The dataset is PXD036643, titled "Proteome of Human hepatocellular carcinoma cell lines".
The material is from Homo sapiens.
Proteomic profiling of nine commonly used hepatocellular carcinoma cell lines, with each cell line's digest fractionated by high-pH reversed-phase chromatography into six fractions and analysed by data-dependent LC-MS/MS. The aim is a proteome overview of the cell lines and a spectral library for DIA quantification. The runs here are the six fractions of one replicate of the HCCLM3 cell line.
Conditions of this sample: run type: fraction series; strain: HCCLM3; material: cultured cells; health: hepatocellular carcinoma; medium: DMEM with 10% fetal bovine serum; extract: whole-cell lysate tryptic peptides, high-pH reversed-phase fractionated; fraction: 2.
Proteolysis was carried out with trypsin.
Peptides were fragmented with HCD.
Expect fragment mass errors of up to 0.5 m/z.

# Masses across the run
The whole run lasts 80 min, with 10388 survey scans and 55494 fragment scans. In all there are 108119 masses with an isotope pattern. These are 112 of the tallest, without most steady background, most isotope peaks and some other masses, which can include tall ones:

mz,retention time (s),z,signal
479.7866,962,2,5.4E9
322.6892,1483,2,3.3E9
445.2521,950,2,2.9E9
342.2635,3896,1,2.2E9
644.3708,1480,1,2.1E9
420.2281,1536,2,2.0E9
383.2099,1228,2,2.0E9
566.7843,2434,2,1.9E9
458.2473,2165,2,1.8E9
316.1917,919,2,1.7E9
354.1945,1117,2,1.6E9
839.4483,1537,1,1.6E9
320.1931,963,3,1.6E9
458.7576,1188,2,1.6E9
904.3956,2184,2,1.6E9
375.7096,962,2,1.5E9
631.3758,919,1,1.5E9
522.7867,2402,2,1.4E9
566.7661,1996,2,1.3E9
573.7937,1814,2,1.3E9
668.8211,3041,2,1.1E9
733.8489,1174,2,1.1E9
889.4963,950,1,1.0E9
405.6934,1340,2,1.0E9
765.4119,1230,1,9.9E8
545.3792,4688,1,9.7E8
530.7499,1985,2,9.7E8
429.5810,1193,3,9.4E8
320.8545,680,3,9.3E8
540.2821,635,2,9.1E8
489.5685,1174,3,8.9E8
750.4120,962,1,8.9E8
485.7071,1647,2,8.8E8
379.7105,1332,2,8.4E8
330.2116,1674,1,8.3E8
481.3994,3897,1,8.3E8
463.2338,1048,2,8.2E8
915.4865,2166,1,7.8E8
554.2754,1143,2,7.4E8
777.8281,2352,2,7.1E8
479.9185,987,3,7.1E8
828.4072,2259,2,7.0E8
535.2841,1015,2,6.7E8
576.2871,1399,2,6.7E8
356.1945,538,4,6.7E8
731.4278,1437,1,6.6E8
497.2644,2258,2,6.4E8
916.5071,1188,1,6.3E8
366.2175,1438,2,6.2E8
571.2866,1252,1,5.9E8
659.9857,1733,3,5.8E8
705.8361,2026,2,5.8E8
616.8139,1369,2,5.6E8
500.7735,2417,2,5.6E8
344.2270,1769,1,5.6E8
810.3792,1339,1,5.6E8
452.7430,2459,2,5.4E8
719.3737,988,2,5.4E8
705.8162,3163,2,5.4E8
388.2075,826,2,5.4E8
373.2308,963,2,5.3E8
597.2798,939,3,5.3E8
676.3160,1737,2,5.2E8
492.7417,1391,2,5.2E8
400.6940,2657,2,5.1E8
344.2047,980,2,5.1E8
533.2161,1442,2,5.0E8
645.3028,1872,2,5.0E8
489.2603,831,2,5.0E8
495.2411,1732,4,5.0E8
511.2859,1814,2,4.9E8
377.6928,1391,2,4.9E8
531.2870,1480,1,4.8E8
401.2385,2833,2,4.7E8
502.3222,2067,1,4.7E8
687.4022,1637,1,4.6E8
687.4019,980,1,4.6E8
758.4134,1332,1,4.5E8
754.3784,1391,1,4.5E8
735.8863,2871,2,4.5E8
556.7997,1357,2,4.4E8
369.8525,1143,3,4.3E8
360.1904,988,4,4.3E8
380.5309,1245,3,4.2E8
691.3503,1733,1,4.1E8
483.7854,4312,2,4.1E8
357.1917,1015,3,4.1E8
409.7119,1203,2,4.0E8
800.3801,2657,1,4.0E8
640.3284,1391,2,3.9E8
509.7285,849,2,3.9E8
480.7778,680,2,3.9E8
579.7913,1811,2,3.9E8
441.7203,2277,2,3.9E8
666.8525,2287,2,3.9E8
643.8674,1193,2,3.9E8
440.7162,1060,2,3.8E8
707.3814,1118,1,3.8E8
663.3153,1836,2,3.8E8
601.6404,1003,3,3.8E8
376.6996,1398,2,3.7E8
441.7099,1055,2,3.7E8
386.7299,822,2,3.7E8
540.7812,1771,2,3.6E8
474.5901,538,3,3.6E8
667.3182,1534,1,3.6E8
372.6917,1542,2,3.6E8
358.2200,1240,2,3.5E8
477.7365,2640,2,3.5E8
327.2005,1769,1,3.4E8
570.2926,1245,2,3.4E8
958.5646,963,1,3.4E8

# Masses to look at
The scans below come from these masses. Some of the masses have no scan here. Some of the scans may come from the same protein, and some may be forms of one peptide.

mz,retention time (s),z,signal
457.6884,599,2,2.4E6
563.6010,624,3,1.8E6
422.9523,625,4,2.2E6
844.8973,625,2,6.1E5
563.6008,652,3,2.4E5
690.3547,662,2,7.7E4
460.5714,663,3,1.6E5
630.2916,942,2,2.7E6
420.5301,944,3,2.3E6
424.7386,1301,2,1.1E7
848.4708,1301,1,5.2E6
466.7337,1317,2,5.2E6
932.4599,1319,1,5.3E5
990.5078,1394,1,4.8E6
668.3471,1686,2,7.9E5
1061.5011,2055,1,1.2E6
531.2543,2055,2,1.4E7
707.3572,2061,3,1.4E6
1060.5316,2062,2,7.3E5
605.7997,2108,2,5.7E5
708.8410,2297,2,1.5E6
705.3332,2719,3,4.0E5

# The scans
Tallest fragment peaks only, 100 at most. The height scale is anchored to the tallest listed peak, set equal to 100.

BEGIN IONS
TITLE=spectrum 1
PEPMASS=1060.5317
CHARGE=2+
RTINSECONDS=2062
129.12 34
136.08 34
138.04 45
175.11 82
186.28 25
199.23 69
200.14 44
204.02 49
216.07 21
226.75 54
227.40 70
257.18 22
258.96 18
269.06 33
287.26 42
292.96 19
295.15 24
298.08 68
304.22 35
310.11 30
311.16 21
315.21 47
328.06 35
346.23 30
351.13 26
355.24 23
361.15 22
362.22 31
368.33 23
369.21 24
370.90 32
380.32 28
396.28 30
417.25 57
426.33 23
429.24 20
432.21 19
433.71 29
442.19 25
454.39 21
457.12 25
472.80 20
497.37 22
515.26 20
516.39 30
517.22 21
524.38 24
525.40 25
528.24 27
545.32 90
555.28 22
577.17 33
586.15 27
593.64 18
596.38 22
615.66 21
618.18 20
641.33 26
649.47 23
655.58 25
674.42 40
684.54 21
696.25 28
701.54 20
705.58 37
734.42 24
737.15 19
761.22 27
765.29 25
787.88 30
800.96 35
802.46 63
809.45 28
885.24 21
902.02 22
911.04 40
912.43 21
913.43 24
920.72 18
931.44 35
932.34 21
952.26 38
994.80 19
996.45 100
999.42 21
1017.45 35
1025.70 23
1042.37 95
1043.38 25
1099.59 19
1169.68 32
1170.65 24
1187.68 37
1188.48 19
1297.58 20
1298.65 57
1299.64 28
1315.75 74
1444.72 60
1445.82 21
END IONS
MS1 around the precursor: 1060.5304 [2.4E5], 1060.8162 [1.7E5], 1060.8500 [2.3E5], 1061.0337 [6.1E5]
Proposed sequence: LLAQSYEQQQEQEKLER
Confidence: 99%
Competing matches: none close
From: Angiomotin-like protein 2 (AMOTL2, Q9Y2J4)
Identified fragments:
m/z 545.32: y4+
m/z 175.11: y1+
m/z 1315.75: y10+
m/z 199.23: a2+
m/z 298.08: b3+
m/z 802.46: y6+
m/z 1444.72: y11+
m/z 417.25: y3+
m/z 674.42: y5+
m/z 1187.68: y9+
m/z 931.44: y7+
m/z 304.22: y2+
m/z 136.08: imm(Y)
m/z 913.43: y7-H2O+
m/z 426.33: b4+
m/z 932.34: y7+ isotope
m/z 1445.82: y11+ isotope
m/z 1188.48: y9+ isotope

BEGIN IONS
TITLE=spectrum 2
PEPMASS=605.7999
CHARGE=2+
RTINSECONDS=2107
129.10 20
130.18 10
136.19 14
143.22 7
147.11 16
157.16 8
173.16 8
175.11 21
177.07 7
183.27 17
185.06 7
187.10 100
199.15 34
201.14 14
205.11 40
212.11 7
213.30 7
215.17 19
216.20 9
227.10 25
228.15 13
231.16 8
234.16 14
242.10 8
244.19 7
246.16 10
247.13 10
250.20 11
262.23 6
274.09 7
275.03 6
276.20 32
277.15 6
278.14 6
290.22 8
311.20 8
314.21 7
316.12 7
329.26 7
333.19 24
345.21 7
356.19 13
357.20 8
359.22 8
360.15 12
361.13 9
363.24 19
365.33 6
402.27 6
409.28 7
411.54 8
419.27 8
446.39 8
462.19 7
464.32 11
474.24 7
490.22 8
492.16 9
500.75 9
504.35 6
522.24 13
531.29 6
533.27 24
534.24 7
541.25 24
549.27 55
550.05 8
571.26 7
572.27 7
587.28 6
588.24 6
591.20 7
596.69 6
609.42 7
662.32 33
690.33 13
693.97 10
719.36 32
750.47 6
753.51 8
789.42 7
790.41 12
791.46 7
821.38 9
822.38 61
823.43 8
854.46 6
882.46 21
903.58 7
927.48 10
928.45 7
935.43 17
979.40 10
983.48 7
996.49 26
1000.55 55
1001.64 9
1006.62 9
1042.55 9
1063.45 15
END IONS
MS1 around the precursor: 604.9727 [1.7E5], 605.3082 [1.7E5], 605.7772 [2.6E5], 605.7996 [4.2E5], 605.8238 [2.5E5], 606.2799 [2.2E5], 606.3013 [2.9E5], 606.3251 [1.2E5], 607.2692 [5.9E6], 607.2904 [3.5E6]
Proposed sequence: TLNYGLGESEK
Confidence: 99%
Competing matches: none close
From: Protein-lysine N-methyltransferase SMYD4 (SMYD4, Q8IYR2)
Identified fragments:
m/z 187.10: a2+
m/z 549.27: y5+
m/z 662.32: y6+
m/z 276.20: y2+
m/z 719.36: y7+
m/z 996.49: y9+
m/z 882.46: y8+
m/z 129.10: y1-H2O+
m/z 215.17: b2+
m/z 363.24: y3+
m/z 935.43: b9+
m/z 147.11: y1+
m/z 136.19: imm(Y)
m/z 360.15: y7++
m/z 464.32: a4+
m/z 979.40: y9-NH3+
m/z 492.16: y4+ or b4+
m/z 311.20: b3-H2O+
m/z 329.26: b3+
m/z 345.21: y3-H2O+

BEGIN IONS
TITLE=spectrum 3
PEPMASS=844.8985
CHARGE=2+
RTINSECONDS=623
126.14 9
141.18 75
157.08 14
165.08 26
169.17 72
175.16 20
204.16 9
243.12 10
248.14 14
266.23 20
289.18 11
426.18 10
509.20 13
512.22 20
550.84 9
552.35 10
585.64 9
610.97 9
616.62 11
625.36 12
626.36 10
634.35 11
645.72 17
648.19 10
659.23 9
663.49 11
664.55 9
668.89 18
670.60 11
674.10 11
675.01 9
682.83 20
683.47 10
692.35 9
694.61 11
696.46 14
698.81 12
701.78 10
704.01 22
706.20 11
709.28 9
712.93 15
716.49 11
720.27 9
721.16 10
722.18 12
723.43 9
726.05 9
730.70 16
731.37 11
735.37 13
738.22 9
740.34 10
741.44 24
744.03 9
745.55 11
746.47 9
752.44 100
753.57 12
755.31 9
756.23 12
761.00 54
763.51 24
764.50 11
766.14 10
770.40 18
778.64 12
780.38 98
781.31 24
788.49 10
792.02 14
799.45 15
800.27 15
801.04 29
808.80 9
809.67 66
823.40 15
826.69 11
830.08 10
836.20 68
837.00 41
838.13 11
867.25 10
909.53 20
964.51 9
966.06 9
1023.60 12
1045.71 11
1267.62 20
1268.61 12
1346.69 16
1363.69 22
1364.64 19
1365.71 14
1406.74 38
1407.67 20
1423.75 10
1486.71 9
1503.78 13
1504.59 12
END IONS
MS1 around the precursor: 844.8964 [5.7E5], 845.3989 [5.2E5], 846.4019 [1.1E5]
Proposed sequence: APPPSSESRPPC[+57.0215]HGGR
Confidence: 99%
Competing matches: none close
From: Ras and Rab interactor 2 (RIN2, Q8WYP3)
Identified fragments:
m/z 780.38: y7+
m/z 141.18: a2+
m/z 169.17: b2+
m/z 836.20: prec-H2O++
m/z 809.67: y15++
m/z 761.00: y14++
m/z 781.31: y7+ isotope
m/z 266.23: b3+
m/z 909.53: b9+
m/z 175.16: y1+
m/z 248.14: b3-H2O+
m/z 735.37: b8-H2O+
m/z 1023.60: y9+
m/z 289.18: y3+
m/z 1423.75: y13+
m/z 426.18: y4+
m/z 683.47: y6+

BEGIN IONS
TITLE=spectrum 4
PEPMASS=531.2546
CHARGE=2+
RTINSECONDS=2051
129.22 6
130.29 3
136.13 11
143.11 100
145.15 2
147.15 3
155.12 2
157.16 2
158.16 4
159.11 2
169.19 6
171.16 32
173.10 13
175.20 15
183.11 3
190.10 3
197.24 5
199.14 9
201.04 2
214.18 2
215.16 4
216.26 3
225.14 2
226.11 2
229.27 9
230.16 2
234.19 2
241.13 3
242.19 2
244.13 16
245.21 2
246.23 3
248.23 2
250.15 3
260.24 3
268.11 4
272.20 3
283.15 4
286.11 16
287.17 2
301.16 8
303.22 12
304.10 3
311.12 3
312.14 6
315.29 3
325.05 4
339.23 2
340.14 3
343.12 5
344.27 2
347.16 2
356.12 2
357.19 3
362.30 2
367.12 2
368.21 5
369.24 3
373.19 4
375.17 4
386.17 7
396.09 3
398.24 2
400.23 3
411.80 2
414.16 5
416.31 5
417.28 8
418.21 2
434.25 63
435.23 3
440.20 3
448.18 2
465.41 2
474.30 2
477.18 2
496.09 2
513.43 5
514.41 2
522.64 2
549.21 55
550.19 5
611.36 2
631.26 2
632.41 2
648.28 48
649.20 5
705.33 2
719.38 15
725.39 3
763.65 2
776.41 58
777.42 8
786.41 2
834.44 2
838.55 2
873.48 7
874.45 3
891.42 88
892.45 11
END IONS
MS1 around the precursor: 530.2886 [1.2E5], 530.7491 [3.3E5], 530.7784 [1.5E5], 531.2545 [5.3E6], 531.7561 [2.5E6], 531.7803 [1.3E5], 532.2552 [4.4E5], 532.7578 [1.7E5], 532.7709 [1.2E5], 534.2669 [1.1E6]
Proposed sequence: GLDGAVDMGAR
Confidence: 99%
Competing matches: none close
From: Aldehyde dehydrogenase family 16 member A1 (ALDH16A1, Q8IZ83)
Identified fragments:
m/z 143.11: a2+
m/z 891.42: y9+
m/z 434.25: y4+
m/z 776.41: y8+
m/z 549.21: y5+
m/z 648.28: y6+
m/z 171.16: b2+
m/z 286.11: b3+
m/z 719.38: y7+
m/z 175.20: y1+
m/z 303.22: y3+
m/z 892.45: y9+ isotope
m/z 417.28: y4-NH3+
m/z 777.42: y8+ isotope
m/z 873.48: y9-H2O+
m/z 649.20: y6+ isotope
m/z 550.19: y5+ isotope
m/z 414.16: b5+
m/z 343.12: b4+
m/z 158.16: y1-NH3+
m/z 268.11: b3-H2O+
m/z 435.23: y4+ isotope
m/z 315.29: a4+
m/z 246.23: y2+
m/z 418.21: y4-NH3+ isotope
m/z 157.16: y1-H2O+

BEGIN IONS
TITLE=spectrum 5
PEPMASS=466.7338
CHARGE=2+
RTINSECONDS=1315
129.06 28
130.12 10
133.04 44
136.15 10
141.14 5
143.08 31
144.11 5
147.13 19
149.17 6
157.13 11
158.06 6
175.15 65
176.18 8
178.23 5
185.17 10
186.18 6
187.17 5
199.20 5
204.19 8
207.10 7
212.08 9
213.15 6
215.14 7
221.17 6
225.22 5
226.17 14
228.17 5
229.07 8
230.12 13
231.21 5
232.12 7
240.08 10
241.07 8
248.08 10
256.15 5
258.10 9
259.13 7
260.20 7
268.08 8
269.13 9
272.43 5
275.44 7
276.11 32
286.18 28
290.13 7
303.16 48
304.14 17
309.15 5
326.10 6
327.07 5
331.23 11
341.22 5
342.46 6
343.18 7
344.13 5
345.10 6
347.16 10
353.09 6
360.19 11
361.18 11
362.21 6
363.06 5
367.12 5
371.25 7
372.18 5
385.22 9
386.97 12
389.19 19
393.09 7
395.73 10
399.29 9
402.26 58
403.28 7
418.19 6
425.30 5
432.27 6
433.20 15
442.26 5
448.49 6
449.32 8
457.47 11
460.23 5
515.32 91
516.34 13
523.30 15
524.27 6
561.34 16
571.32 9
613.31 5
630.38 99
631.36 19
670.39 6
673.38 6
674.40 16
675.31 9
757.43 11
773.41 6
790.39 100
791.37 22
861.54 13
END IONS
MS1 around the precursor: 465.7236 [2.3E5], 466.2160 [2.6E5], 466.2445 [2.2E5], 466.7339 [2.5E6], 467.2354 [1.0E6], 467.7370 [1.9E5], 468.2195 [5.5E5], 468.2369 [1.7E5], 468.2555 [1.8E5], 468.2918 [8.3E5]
Proposed sequence: AAC[+57.0215]DLVQR
Confidence: 99%
Competing matches: none close
From: Aldehyde dehydrogenase family 16 member A1 (ALDH16A1, Q8IZ83)
Identified fragments:
m/z 790.39: y6+
m/z 630.38: y5+
m/z 515.32: y4+
m/z 175.15: y1+
m/z 402.26: y3+
m/z 303.16: y2+ or b3+
m/z 143.08: b2+
m/z 286.18: y2-NH3+
m/z 791.37: y6+ isotope
m/z 631.36: y5+ isotope
m/z 516.34: y4+ isotope
m/z 861.54: y7+
m/z 157.13: y1-H2O+
m/z 395.73: y6++
m/z 385.22: y3-NH3+
m/z 403.28: y3+ isotope
m/z 418.19: b4+
m/z 773.41: y6-NH3+

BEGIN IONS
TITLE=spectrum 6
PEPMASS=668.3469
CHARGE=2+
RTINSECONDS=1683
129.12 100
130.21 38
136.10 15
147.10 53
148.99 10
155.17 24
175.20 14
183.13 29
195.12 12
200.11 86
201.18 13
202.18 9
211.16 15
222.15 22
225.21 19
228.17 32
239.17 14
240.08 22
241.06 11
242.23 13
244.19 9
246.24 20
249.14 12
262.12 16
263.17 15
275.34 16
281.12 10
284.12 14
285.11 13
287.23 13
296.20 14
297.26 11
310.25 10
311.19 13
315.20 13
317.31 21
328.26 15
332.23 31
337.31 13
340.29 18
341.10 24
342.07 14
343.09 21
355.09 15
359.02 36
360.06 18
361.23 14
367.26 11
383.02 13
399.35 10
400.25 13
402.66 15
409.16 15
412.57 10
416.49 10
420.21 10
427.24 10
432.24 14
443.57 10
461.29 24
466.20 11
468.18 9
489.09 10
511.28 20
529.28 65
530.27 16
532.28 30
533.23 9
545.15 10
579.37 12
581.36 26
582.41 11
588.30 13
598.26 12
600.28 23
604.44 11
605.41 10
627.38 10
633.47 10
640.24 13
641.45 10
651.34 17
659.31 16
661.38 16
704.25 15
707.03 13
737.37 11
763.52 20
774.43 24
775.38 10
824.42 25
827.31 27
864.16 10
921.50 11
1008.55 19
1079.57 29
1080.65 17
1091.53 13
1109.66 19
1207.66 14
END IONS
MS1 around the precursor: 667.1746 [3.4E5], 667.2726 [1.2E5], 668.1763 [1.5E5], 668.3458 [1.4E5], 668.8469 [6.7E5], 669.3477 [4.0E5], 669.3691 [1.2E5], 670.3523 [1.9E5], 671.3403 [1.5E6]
Proposed sequence: KQASFLEAEGGAK
Confidence: 99%
Competing matches: none close
From: Ras and Rab interactor 2 (RIN2, Q8WYP3)
Identified fragments:
m/z 129.12: y1-H2O+
m/z 200.11: y2-H2O+
m/z 147.10: y1+
m/z 332.23: y4+
m/z 532.28: y6+
m/z 1079.57: y11+
m/z 461.29: y5+
m/z 774.43: y8+
m/z 240.08: b2-NH3+
m/z 1008.55: y10+
m/z 1080.65: y11+ isotope
m/z 659.31: prec-H2O++
m/z 275.34: y3+
m/z 661.38: y7+
m/z 328.26: b3+
m/z 239.17: b2-H2O+
m/z 1207.66: y12+
m/z 311.19: b3-NH3+
m/z 315.20: y4-NH3+
m/z 604.44: y12++
m/z 921.50: y9+
m/z 310.25: b3-H2O+
m/z 775.38: y8+ isotope
m/z 533.23: y6+ isotope

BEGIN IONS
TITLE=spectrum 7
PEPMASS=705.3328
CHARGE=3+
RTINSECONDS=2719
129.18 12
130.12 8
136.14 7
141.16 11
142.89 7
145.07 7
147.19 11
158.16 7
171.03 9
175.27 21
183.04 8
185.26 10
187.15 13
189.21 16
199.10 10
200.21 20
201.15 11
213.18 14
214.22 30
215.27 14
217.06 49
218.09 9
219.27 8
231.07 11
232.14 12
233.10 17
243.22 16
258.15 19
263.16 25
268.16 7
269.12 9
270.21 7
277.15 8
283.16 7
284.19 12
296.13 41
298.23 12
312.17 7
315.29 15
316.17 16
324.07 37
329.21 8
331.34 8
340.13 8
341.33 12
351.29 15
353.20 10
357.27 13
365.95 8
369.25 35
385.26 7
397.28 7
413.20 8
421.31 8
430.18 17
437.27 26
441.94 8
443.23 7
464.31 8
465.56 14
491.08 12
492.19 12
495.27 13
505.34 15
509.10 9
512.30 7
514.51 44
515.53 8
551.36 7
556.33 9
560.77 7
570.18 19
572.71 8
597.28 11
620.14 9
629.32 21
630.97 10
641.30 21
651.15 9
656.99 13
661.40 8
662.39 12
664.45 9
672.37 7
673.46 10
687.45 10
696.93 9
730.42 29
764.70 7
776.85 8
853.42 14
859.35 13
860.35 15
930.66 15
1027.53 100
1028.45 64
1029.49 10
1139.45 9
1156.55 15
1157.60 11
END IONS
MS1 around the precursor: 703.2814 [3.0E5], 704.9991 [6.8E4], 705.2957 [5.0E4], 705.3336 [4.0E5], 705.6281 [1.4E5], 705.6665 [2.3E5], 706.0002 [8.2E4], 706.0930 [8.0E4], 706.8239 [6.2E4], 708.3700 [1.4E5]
Proposed sequence: TDVNLEN[+0.9840]GLEPAETHSMVR as its M+1 isotope
Confidence: 85%
Competing matches: none close
From: Ras and Rab interactor 2 (RIN2, Q8WYP3)
Identified fragments:
m/z 1027.53: y9+
m/z 1028.45: y9+ isotope
m/z 217.06: b2+
m/z 514.51: y9++
m/z 730.42: y6+
m/z 629.32: y5+
m/z 175.27: y1+
m/z 430.18: b4+
m/z 316.17: b3+
m/z 315.29: y5++
m/z 1156.55: y10+
m/z 859.35: y7+
m/z 492.19: y4+
m/z 1157.60: y10+ isotope
m/z 199.10: b2-H2O+
m/z 413.20: b4-NH3+
m/z 158.16: y1-NH3+
m/z 672.37: b6+
m/z 443.23: y12+++

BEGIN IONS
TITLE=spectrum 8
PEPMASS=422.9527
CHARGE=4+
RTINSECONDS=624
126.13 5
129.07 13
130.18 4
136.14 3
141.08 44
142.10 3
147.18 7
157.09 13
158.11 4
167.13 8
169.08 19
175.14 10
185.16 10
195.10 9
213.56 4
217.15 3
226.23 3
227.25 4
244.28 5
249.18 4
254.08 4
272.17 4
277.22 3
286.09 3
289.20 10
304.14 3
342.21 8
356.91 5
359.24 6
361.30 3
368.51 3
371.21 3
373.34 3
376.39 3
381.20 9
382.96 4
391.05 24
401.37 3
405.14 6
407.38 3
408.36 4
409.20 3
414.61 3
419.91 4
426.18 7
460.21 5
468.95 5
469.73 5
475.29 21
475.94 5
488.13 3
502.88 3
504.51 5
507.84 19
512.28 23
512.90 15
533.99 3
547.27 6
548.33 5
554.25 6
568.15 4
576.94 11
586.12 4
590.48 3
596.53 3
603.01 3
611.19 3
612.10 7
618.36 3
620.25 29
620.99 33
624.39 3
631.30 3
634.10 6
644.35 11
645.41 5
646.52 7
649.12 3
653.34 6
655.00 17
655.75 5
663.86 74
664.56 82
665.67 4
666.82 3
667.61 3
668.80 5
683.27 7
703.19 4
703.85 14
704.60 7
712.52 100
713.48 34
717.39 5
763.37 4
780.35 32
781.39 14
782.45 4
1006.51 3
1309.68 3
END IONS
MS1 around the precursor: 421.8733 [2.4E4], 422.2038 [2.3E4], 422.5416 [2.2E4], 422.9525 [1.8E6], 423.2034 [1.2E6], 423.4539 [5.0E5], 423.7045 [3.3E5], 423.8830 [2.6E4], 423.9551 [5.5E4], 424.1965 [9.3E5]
The same neutral mass as scan 3, in a different charge state and at about the same time. The peaks in common include scan 3's b2+, y1+, y3+, y4+, y6+ and y7+.
Proposed sequence: APPPSSESRPPC[+57.0215]HGGR
Confidence: 99%
Competing matches: none close
From: Ras and Rab interactor 2 (RIN2, Q8WYP3)
Identified fragments:
m/z 712.52: y13++
m/z 663.86: y12++
m/z 141.08: a2+
m/z 780.35: y7+
m/z 620.25: y11++
m/z 391.05: y7++
m/z 512.28: y9++
m/z 475.29: y13+++
m/z 507.84: y14+++
m/z 169.08: b2+
m/z 655.00: y12-H2O++
m/z 781.39: y7+ isotope
m/z 157.09: y1-H2O+
m/z 576.94: y10++
m/z 175.14: y1+
m/z 289.20: y3+
m/z 342.21: y6++ or y9+++
m/z 683.27: y6+
m/z 426.18: y4+
m/z 586.12: y5+
m/z 1006.51: b10+

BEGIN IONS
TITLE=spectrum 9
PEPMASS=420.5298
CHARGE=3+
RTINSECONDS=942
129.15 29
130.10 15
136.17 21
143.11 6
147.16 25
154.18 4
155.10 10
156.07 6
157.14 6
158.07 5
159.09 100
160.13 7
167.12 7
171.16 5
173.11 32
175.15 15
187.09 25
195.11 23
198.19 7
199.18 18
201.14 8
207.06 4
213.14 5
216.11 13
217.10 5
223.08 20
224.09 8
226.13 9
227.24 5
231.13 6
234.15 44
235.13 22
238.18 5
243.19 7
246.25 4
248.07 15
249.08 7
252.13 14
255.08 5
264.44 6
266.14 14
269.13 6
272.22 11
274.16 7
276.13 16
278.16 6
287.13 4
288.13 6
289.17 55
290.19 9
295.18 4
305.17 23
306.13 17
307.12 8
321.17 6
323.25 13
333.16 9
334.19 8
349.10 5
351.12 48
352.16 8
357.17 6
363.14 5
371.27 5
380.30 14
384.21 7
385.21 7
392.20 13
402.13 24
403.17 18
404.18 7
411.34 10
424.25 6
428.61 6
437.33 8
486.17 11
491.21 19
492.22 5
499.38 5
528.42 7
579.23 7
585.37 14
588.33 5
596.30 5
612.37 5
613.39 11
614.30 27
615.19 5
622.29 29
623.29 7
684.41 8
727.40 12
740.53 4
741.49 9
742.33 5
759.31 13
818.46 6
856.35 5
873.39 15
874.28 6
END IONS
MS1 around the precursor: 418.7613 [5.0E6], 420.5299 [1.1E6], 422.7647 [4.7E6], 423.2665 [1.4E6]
Proposed sequence: SVTVNHMSDNR
Confidence: 99%
Competing matches: none close
From: Bridge-like lipid transfer protein family member 3B (BLTP3B, A0JNW5)
Identified fragments:
m/z 159.09: a2+
m/z 289.17: y2+
m/z 622.29: y5+
m/z 187.09: b2+
m/z 491.21: y4+
m/z 873.39: y7+
m/z 175.15: y1+
m/z 380.30: y6++
m/z 759.31: y6+
m/z 486.17: b9++
m/z 437.33: y7++
m/z 385.21: b7++
m/z 623.29: y5+ isotope
m/z 288.13: b3+
m/z 157.14: y1-H2O+
m/z 874.28: y7+ isotope
m/z 492.22: y4+ isotope

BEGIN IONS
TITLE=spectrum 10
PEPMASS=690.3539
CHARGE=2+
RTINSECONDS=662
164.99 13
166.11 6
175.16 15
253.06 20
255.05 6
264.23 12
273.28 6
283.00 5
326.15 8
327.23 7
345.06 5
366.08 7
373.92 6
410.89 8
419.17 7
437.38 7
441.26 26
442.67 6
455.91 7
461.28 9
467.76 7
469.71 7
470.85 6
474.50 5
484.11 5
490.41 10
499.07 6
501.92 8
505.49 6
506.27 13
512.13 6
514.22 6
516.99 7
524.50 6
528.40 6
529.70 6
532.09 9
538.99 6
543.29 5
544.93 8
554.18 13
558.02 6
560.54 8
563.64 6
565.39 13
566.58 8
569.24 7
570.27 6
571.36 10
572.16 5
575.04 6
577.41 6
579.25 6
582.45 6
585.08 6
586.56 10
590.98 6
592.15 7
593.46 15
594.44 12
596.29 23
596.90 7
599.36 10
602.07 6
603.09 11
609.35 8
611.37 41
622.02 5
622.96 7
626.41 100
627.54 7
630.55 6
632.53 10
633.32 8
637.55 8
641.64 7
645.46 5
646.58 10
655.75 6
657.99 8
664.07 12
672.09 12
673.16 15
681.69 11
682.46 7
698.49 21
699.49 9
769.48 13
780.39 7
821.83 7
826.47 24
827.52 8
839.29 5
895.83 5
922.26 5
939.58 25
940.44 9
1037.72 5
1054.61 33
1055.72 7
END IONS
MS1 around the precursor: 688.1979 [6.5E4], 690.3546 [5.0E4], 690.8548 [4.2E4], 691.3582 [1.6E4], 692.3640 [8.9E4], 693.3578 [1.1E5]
Proposed sequence: STHDLQSPPNKR
Confidence: 99%
Competing matches: none close
From: Regulator of G-protein signaling 3 (RGS3, P49796)
Identified fragments:
m/z 611.37: y5+
m/z 1054.61: y9+
m/z 441.26: b4+
m/z 939.58: y8+
m/z 826.47: y7+
m/z 596.29: y10++
m/z 698.49: y6+
m/z 593.46: y5-H2O+
m/z 175.16: y1+
m/z 769.48: b7+
m/z 554.18: b5+
m/z 940.44: y8+ isotope
m/z 699.49: y6+ isotope
m/z 326.15: b3+
m/z 827.52: y7+ isotope
m/z 1055.72: y9+ isotope

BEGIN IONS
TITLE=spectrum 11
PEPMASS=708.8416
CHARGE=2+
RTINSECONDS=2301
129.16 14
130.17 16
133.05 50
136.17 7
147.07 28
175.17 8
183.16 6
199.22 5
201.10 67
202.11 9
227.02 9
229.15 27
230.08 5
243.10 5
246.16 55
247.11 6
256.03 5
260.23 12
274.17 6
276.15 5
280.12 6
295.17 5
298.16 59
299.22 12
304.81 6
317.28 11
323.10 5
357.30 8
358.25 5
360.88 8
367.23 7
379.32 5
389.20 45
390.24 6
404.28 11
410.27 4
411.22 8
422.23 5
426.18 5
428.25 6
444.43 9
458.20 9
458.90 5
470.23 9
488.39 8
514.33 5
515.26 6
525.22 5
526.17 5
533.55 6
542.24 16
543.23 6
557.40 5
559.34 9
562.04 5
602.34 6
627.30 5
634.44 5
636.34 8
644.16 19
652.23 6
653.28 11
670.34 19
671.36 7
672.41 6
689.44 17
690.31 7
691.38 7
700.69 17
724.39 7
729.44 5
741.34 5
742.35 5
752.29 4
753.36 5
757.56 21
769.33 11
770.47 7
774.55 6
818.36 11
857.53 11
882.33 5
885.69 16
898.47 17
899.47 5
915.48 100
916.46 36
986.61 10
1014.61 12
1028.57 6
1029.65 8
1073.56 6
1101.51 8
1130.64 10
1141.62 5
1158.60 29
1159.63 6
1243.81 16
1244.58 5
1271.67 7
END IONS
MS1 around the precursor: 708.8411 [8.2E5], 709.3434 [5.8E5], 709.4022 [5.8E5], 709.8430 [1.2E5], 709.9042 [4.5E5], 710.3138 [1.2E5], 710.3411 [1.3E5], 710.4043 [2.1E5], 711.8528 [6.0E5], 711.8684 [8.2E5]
Proposed sequence: DIC[+57.0215]LPESNNQVK
Confidence: 99%
Competing matches: none close
From: Protein-lysine N-methyltransferase SMYD4 (SMYD4, Q8IYR2)
Identified fragments:
m/z 915.48: y8+
m/z 201.10: a2+
m/z 246.16: y2+
m/z 389.20: b3+
m/z 916.46: y8+ isotope
m/z 147.07: y1+
m/z 229.15: b2+
m/z 898.47: y8-NH3+
m/z 689.44: y6+
m/z 130.17: y1-NH3+
m/z 129.16: y1-H2O+
m/z 818.36: y7+
m/z 458.20: y8++
m/z 470.23: y4-H2O+
m/z 357.30: y3-NH3+
m/z 488.39: y4+
m/z 690.31: y6+ isotope
m/z 1028.57: y9+
m/z 602.34: y5+
m/z 390.24: b3+ isotope
m/z 899.47: y8-NH3+ isotope

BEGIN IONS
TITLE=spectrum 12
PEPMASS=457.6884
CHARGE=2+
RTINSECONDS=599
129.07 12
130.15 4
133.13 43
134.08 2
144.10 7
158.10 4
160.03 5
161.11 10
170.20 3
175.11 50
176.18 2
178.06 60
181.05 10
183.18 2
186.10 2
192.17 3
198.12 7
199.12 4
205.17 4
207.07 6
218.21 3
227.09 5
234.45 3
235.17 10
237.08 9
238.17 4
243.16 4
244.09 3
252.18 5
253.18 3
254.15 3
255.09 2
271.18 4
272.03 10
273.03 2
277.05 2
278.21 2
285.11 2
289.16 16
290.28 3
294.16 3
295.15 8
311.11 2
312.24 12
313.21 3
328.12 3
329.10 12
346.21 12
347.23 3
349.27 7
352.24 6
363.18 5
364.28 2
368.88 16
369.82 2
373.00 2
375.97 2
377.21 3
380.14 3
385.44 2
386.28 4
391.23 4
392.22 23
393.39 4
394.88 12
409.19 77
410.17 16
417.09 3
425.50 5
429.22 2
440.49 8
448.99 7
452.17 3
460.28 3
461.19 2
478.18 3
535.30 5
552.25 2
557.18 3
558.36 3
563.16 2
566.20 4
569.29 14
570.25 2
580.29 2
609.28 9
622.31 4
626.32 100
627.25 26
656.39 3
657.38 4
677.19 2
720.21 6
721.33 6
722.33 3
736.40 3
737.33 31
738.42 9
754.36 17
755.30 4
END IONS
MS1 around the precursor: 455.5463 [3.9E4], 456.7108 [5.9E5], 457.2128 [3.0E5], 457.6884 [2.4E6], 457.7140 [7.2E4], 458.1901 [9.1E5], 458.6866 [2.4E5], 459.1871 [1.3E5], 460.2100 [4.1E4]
Proposed sequence: C[+57.0215]QGC[+57.0215]PHR
Confidence: 99%
Competing matches: none close
From: Ubiquitin carboxyl-terminal hydrolase 9X (USP9X, Q93008) (or a close relative)
Identified fragments:
m/z 626.32: y5+
m/z 409.19: y3+
m/z 175.11: y1+
m/z 133.13: a1+
m/z 737.33: y6-NH3+
m/z 627.25: y5+ isotope
m/z 392.22: y3-NH3+
m/z 754.36: y6+
m/z 410.17: y3+ isotope
m/z 289.16: b2+
m/z 569.29: y4+
m/z 312.24: y2+
m/z 329.10: b3-NH3+
m/z 346.21: b3+
m/z 272.03: b2-NH3+
m/z 609.28: y5-NH3+
m/z 738.42: y6-NH3+ isotope
m/z 295.15: y2-NH3+
m/z 755.30: y6+ isotope
m/z 271.18: b2-H2O+
m/z 393.39: y3-NH3+ isotope
m/z 391.23: y3-H2O+
m/z 158.10: y1-NH3+
m/z 328.12: b3-H2O+
m/z 294.16: y2-H2O+
m/z 570.25: y4+ isotope
m/z 552.25: y4-NH3+

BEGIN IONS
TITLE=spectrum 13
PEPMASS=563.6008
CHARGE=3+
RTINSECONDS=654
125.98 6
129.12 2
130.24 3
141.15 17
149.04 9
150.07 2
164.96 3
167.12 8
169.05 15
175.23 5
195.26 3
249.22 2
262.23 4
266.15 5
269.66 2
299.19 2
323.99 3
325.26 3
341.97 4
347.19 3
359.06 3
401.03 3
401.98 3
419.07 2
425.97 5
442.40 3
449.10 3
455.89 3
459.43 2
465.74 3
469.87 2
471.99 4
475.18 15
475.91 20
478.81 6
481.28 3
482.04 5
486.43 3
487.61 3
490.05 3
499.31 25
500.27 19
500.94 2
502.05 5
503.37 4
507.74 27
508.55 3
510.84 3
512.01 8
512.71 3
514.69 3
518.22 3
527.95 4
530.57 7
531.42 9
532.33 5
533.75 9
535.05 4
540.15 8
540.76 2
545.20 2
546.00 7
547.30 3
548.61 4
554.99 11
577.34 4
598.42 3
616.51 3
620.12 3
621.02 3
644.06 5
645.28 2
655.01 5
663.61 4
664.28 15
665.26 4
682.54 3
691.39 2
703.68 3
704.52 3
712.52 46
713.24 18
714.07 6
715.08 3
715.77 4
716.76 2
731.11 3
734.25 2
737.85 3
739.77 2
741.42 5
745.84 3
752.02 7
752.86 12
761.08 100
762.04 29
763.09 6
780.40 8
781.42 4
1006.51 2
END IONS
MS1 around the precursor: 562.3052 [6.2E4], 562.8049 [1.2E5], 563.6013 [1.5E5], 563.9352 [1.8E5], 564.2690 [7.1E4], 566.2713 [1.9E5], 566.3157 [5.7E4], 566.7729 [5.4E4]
Same neutral mass as scan 8, in a different charge state. Recurring here: that scan's b2+, y1+, y7+, y12++, y13++, y13+++ and y14+++.
Proposed sequence: APPPSSESRPPC[+57.0215]HGGR
Confidence: 99%
Competing matches: none close
From: Ras and Rab interactor 2 (RIN2, Q8WYP3)
Identified fragments:
m/z 761.08: y14++
m/z 712.52: y13++
m/z 507.74: y14+++
m/z 141.15: a2+
m/z 475.18: y13+++
m/z 664.28: y12++
m/z 169.05: b2+
m/z 780.40: y7+
m/z 175.23: y1+
m/z 266.15: b3+
m/z 781.42: y7+ isotope

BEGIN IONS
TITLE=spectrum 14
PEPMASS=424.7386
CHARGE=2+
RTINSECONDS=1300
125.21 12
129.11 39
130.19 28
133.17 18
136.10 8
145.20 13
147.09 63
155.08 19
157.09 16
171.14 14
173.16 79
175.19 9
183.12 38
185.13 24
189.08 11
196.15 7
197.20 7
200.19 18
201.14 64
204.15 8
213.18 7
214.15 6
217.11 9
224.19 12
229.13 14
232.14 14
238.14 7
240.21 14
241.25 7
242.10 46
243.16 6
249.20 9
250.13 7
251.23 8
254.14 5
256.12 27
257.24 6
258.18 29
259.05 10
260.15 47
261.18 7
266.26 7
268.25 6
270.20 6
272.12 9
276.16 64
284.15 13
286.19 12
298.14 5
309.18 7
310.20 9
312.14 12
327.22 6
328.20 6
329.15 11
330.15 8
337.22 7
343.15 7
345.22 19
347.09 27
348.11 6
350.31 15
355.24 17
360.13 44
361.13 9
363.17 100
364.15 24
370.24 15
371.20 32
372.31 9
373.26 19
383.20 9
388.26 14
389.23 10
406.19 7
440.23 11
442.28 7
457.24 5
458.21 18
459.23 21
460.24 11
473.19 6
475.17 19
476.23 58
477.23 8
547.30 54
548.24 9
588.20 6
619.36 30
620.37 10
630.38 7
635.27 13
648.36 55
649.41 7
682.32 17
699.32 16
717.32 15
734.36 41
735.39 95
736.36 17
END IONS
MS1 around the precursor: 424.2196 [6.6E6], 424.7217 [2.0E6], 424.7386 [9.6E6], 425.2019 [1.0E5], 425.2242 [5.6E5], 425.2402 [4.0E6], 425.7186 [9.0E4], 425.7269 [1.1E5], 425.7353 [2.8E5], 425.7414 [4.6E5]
Proposed sequence: LSTALSEK
Confidence: 99%
Competing matches: none close
From: Prelamin-A/C (LMNA, P02545)
Identified fragments:
m/z 363.17: y3+
m/z 735.39: y7+
m/z 173.16: a2+
m/z 201.14: b2+
m/z 276.16: y2+
m/z 147.09: y1+
m/z 476.23: y4+
m/z 648.36: y6+
m/z 547.30: y5+
m/z 129.11: y1-H2O+
m/z 183.12: b2-H2O+
m/z 258.18: y2-H2O+
m/z 364.15: y3+ isotope
m/z 459.23: y4-NH3+
m/z 373.26: b4+
m/z 355.24: b4-H2O+
m/z 736.36: y7+ isotope
m/z 717.32: y7-H2O+
m/z 284.15: b3-H2O+
m/z 548.24: y5+ isotope
m/z 477.23: y4+ isotope
m/z 649.41: y6+ isotope
m/z 630.38: y6-H2O+

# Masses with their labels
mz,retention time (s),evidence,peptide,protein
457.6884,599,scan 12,C[+57.0215]QGC[+57.0215]PHR,USP9X (or a close relative)
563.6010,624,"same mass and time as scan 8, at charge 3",APPPSSESRPPC[+57.0215]HGGR,RIN2
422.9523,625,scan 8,APPPSSESRPPC[+57.0215]HGGR,RIN2
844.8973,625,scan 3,APPPSSESRPPC[+57.0215]HGGR,RIN2
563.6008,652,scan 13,APPPSSESRPPC[+57.0215]HGGR,RIN2
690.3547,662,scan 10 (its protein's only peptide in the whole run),STHDLQSPPNKR,RGS3 (rests on one peptide)
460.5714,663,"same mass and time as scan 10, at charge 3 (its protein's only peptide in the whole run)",STHDLQSPPNKR,RGS3 (rests on one peptide)
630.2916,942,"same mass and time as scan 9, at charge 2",SVTVNHMSDNR,BLTP3B
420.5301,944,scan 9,SVTVNHMSDNR,BLTP3B
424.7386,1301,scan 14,LSTALSEK,LMNA
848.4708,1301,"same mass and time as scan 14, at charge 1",LSTALSEK,LMNA
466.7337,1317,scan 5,AAC[+57.0215]DLVQR,ALDH16A1
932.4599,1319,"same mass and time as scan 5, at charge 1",AAC[+57.0215]DLVQR,ALDH16A1
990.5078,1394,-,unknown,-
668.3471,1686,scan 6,KQASFLEAEGGAK,RIN2
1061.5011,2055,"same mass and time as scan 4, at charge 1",GLDGAVDMGAR,ALDH16A1
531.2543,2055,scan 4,GLDGAVDMGAR,ALDH16A1
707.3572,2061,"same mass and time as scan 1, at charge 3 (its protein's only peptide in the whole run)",LLAQSYEQQQEQEKLER,AMOTL2 (rests on one peptide)
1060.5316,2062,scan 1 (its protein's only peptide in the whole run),LLAQSYEQQQEQEKLER,AMOTL2 (rests on one peptide)
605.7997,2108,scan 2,TLNYGLGESEK,SMYD4
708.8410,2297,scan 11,DIC[+57.0215]LPESNNQVK,SMYD4
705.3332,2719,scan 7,TDVNLEN[+0.9840]GLEPAETHSMVR as its M+1 isotope,RIN2

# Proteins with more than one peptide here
- Scans 2 and 11: 2 peptides of Protein-lysine N-methyltransferase SMYD4 (SMYD4, Q8IYR2). These scans cover residues 378-400 of its 804 residues.
- Scans 3, 6, 7, 8 and 13: 3 peptides of Ras and Rab interactor 2 (RIN2, Q8WYP3). These scans cover residues 38-56, 363-375 and 411-426 of its 895 residues.
- Scans 4 and 5: 2 peptides of Aldehyde dehydrogenase family 16 member A1 (ALDH16A1, Q8IZ83). These scans cover residues 335-345 and 348-355 of its 802 residues.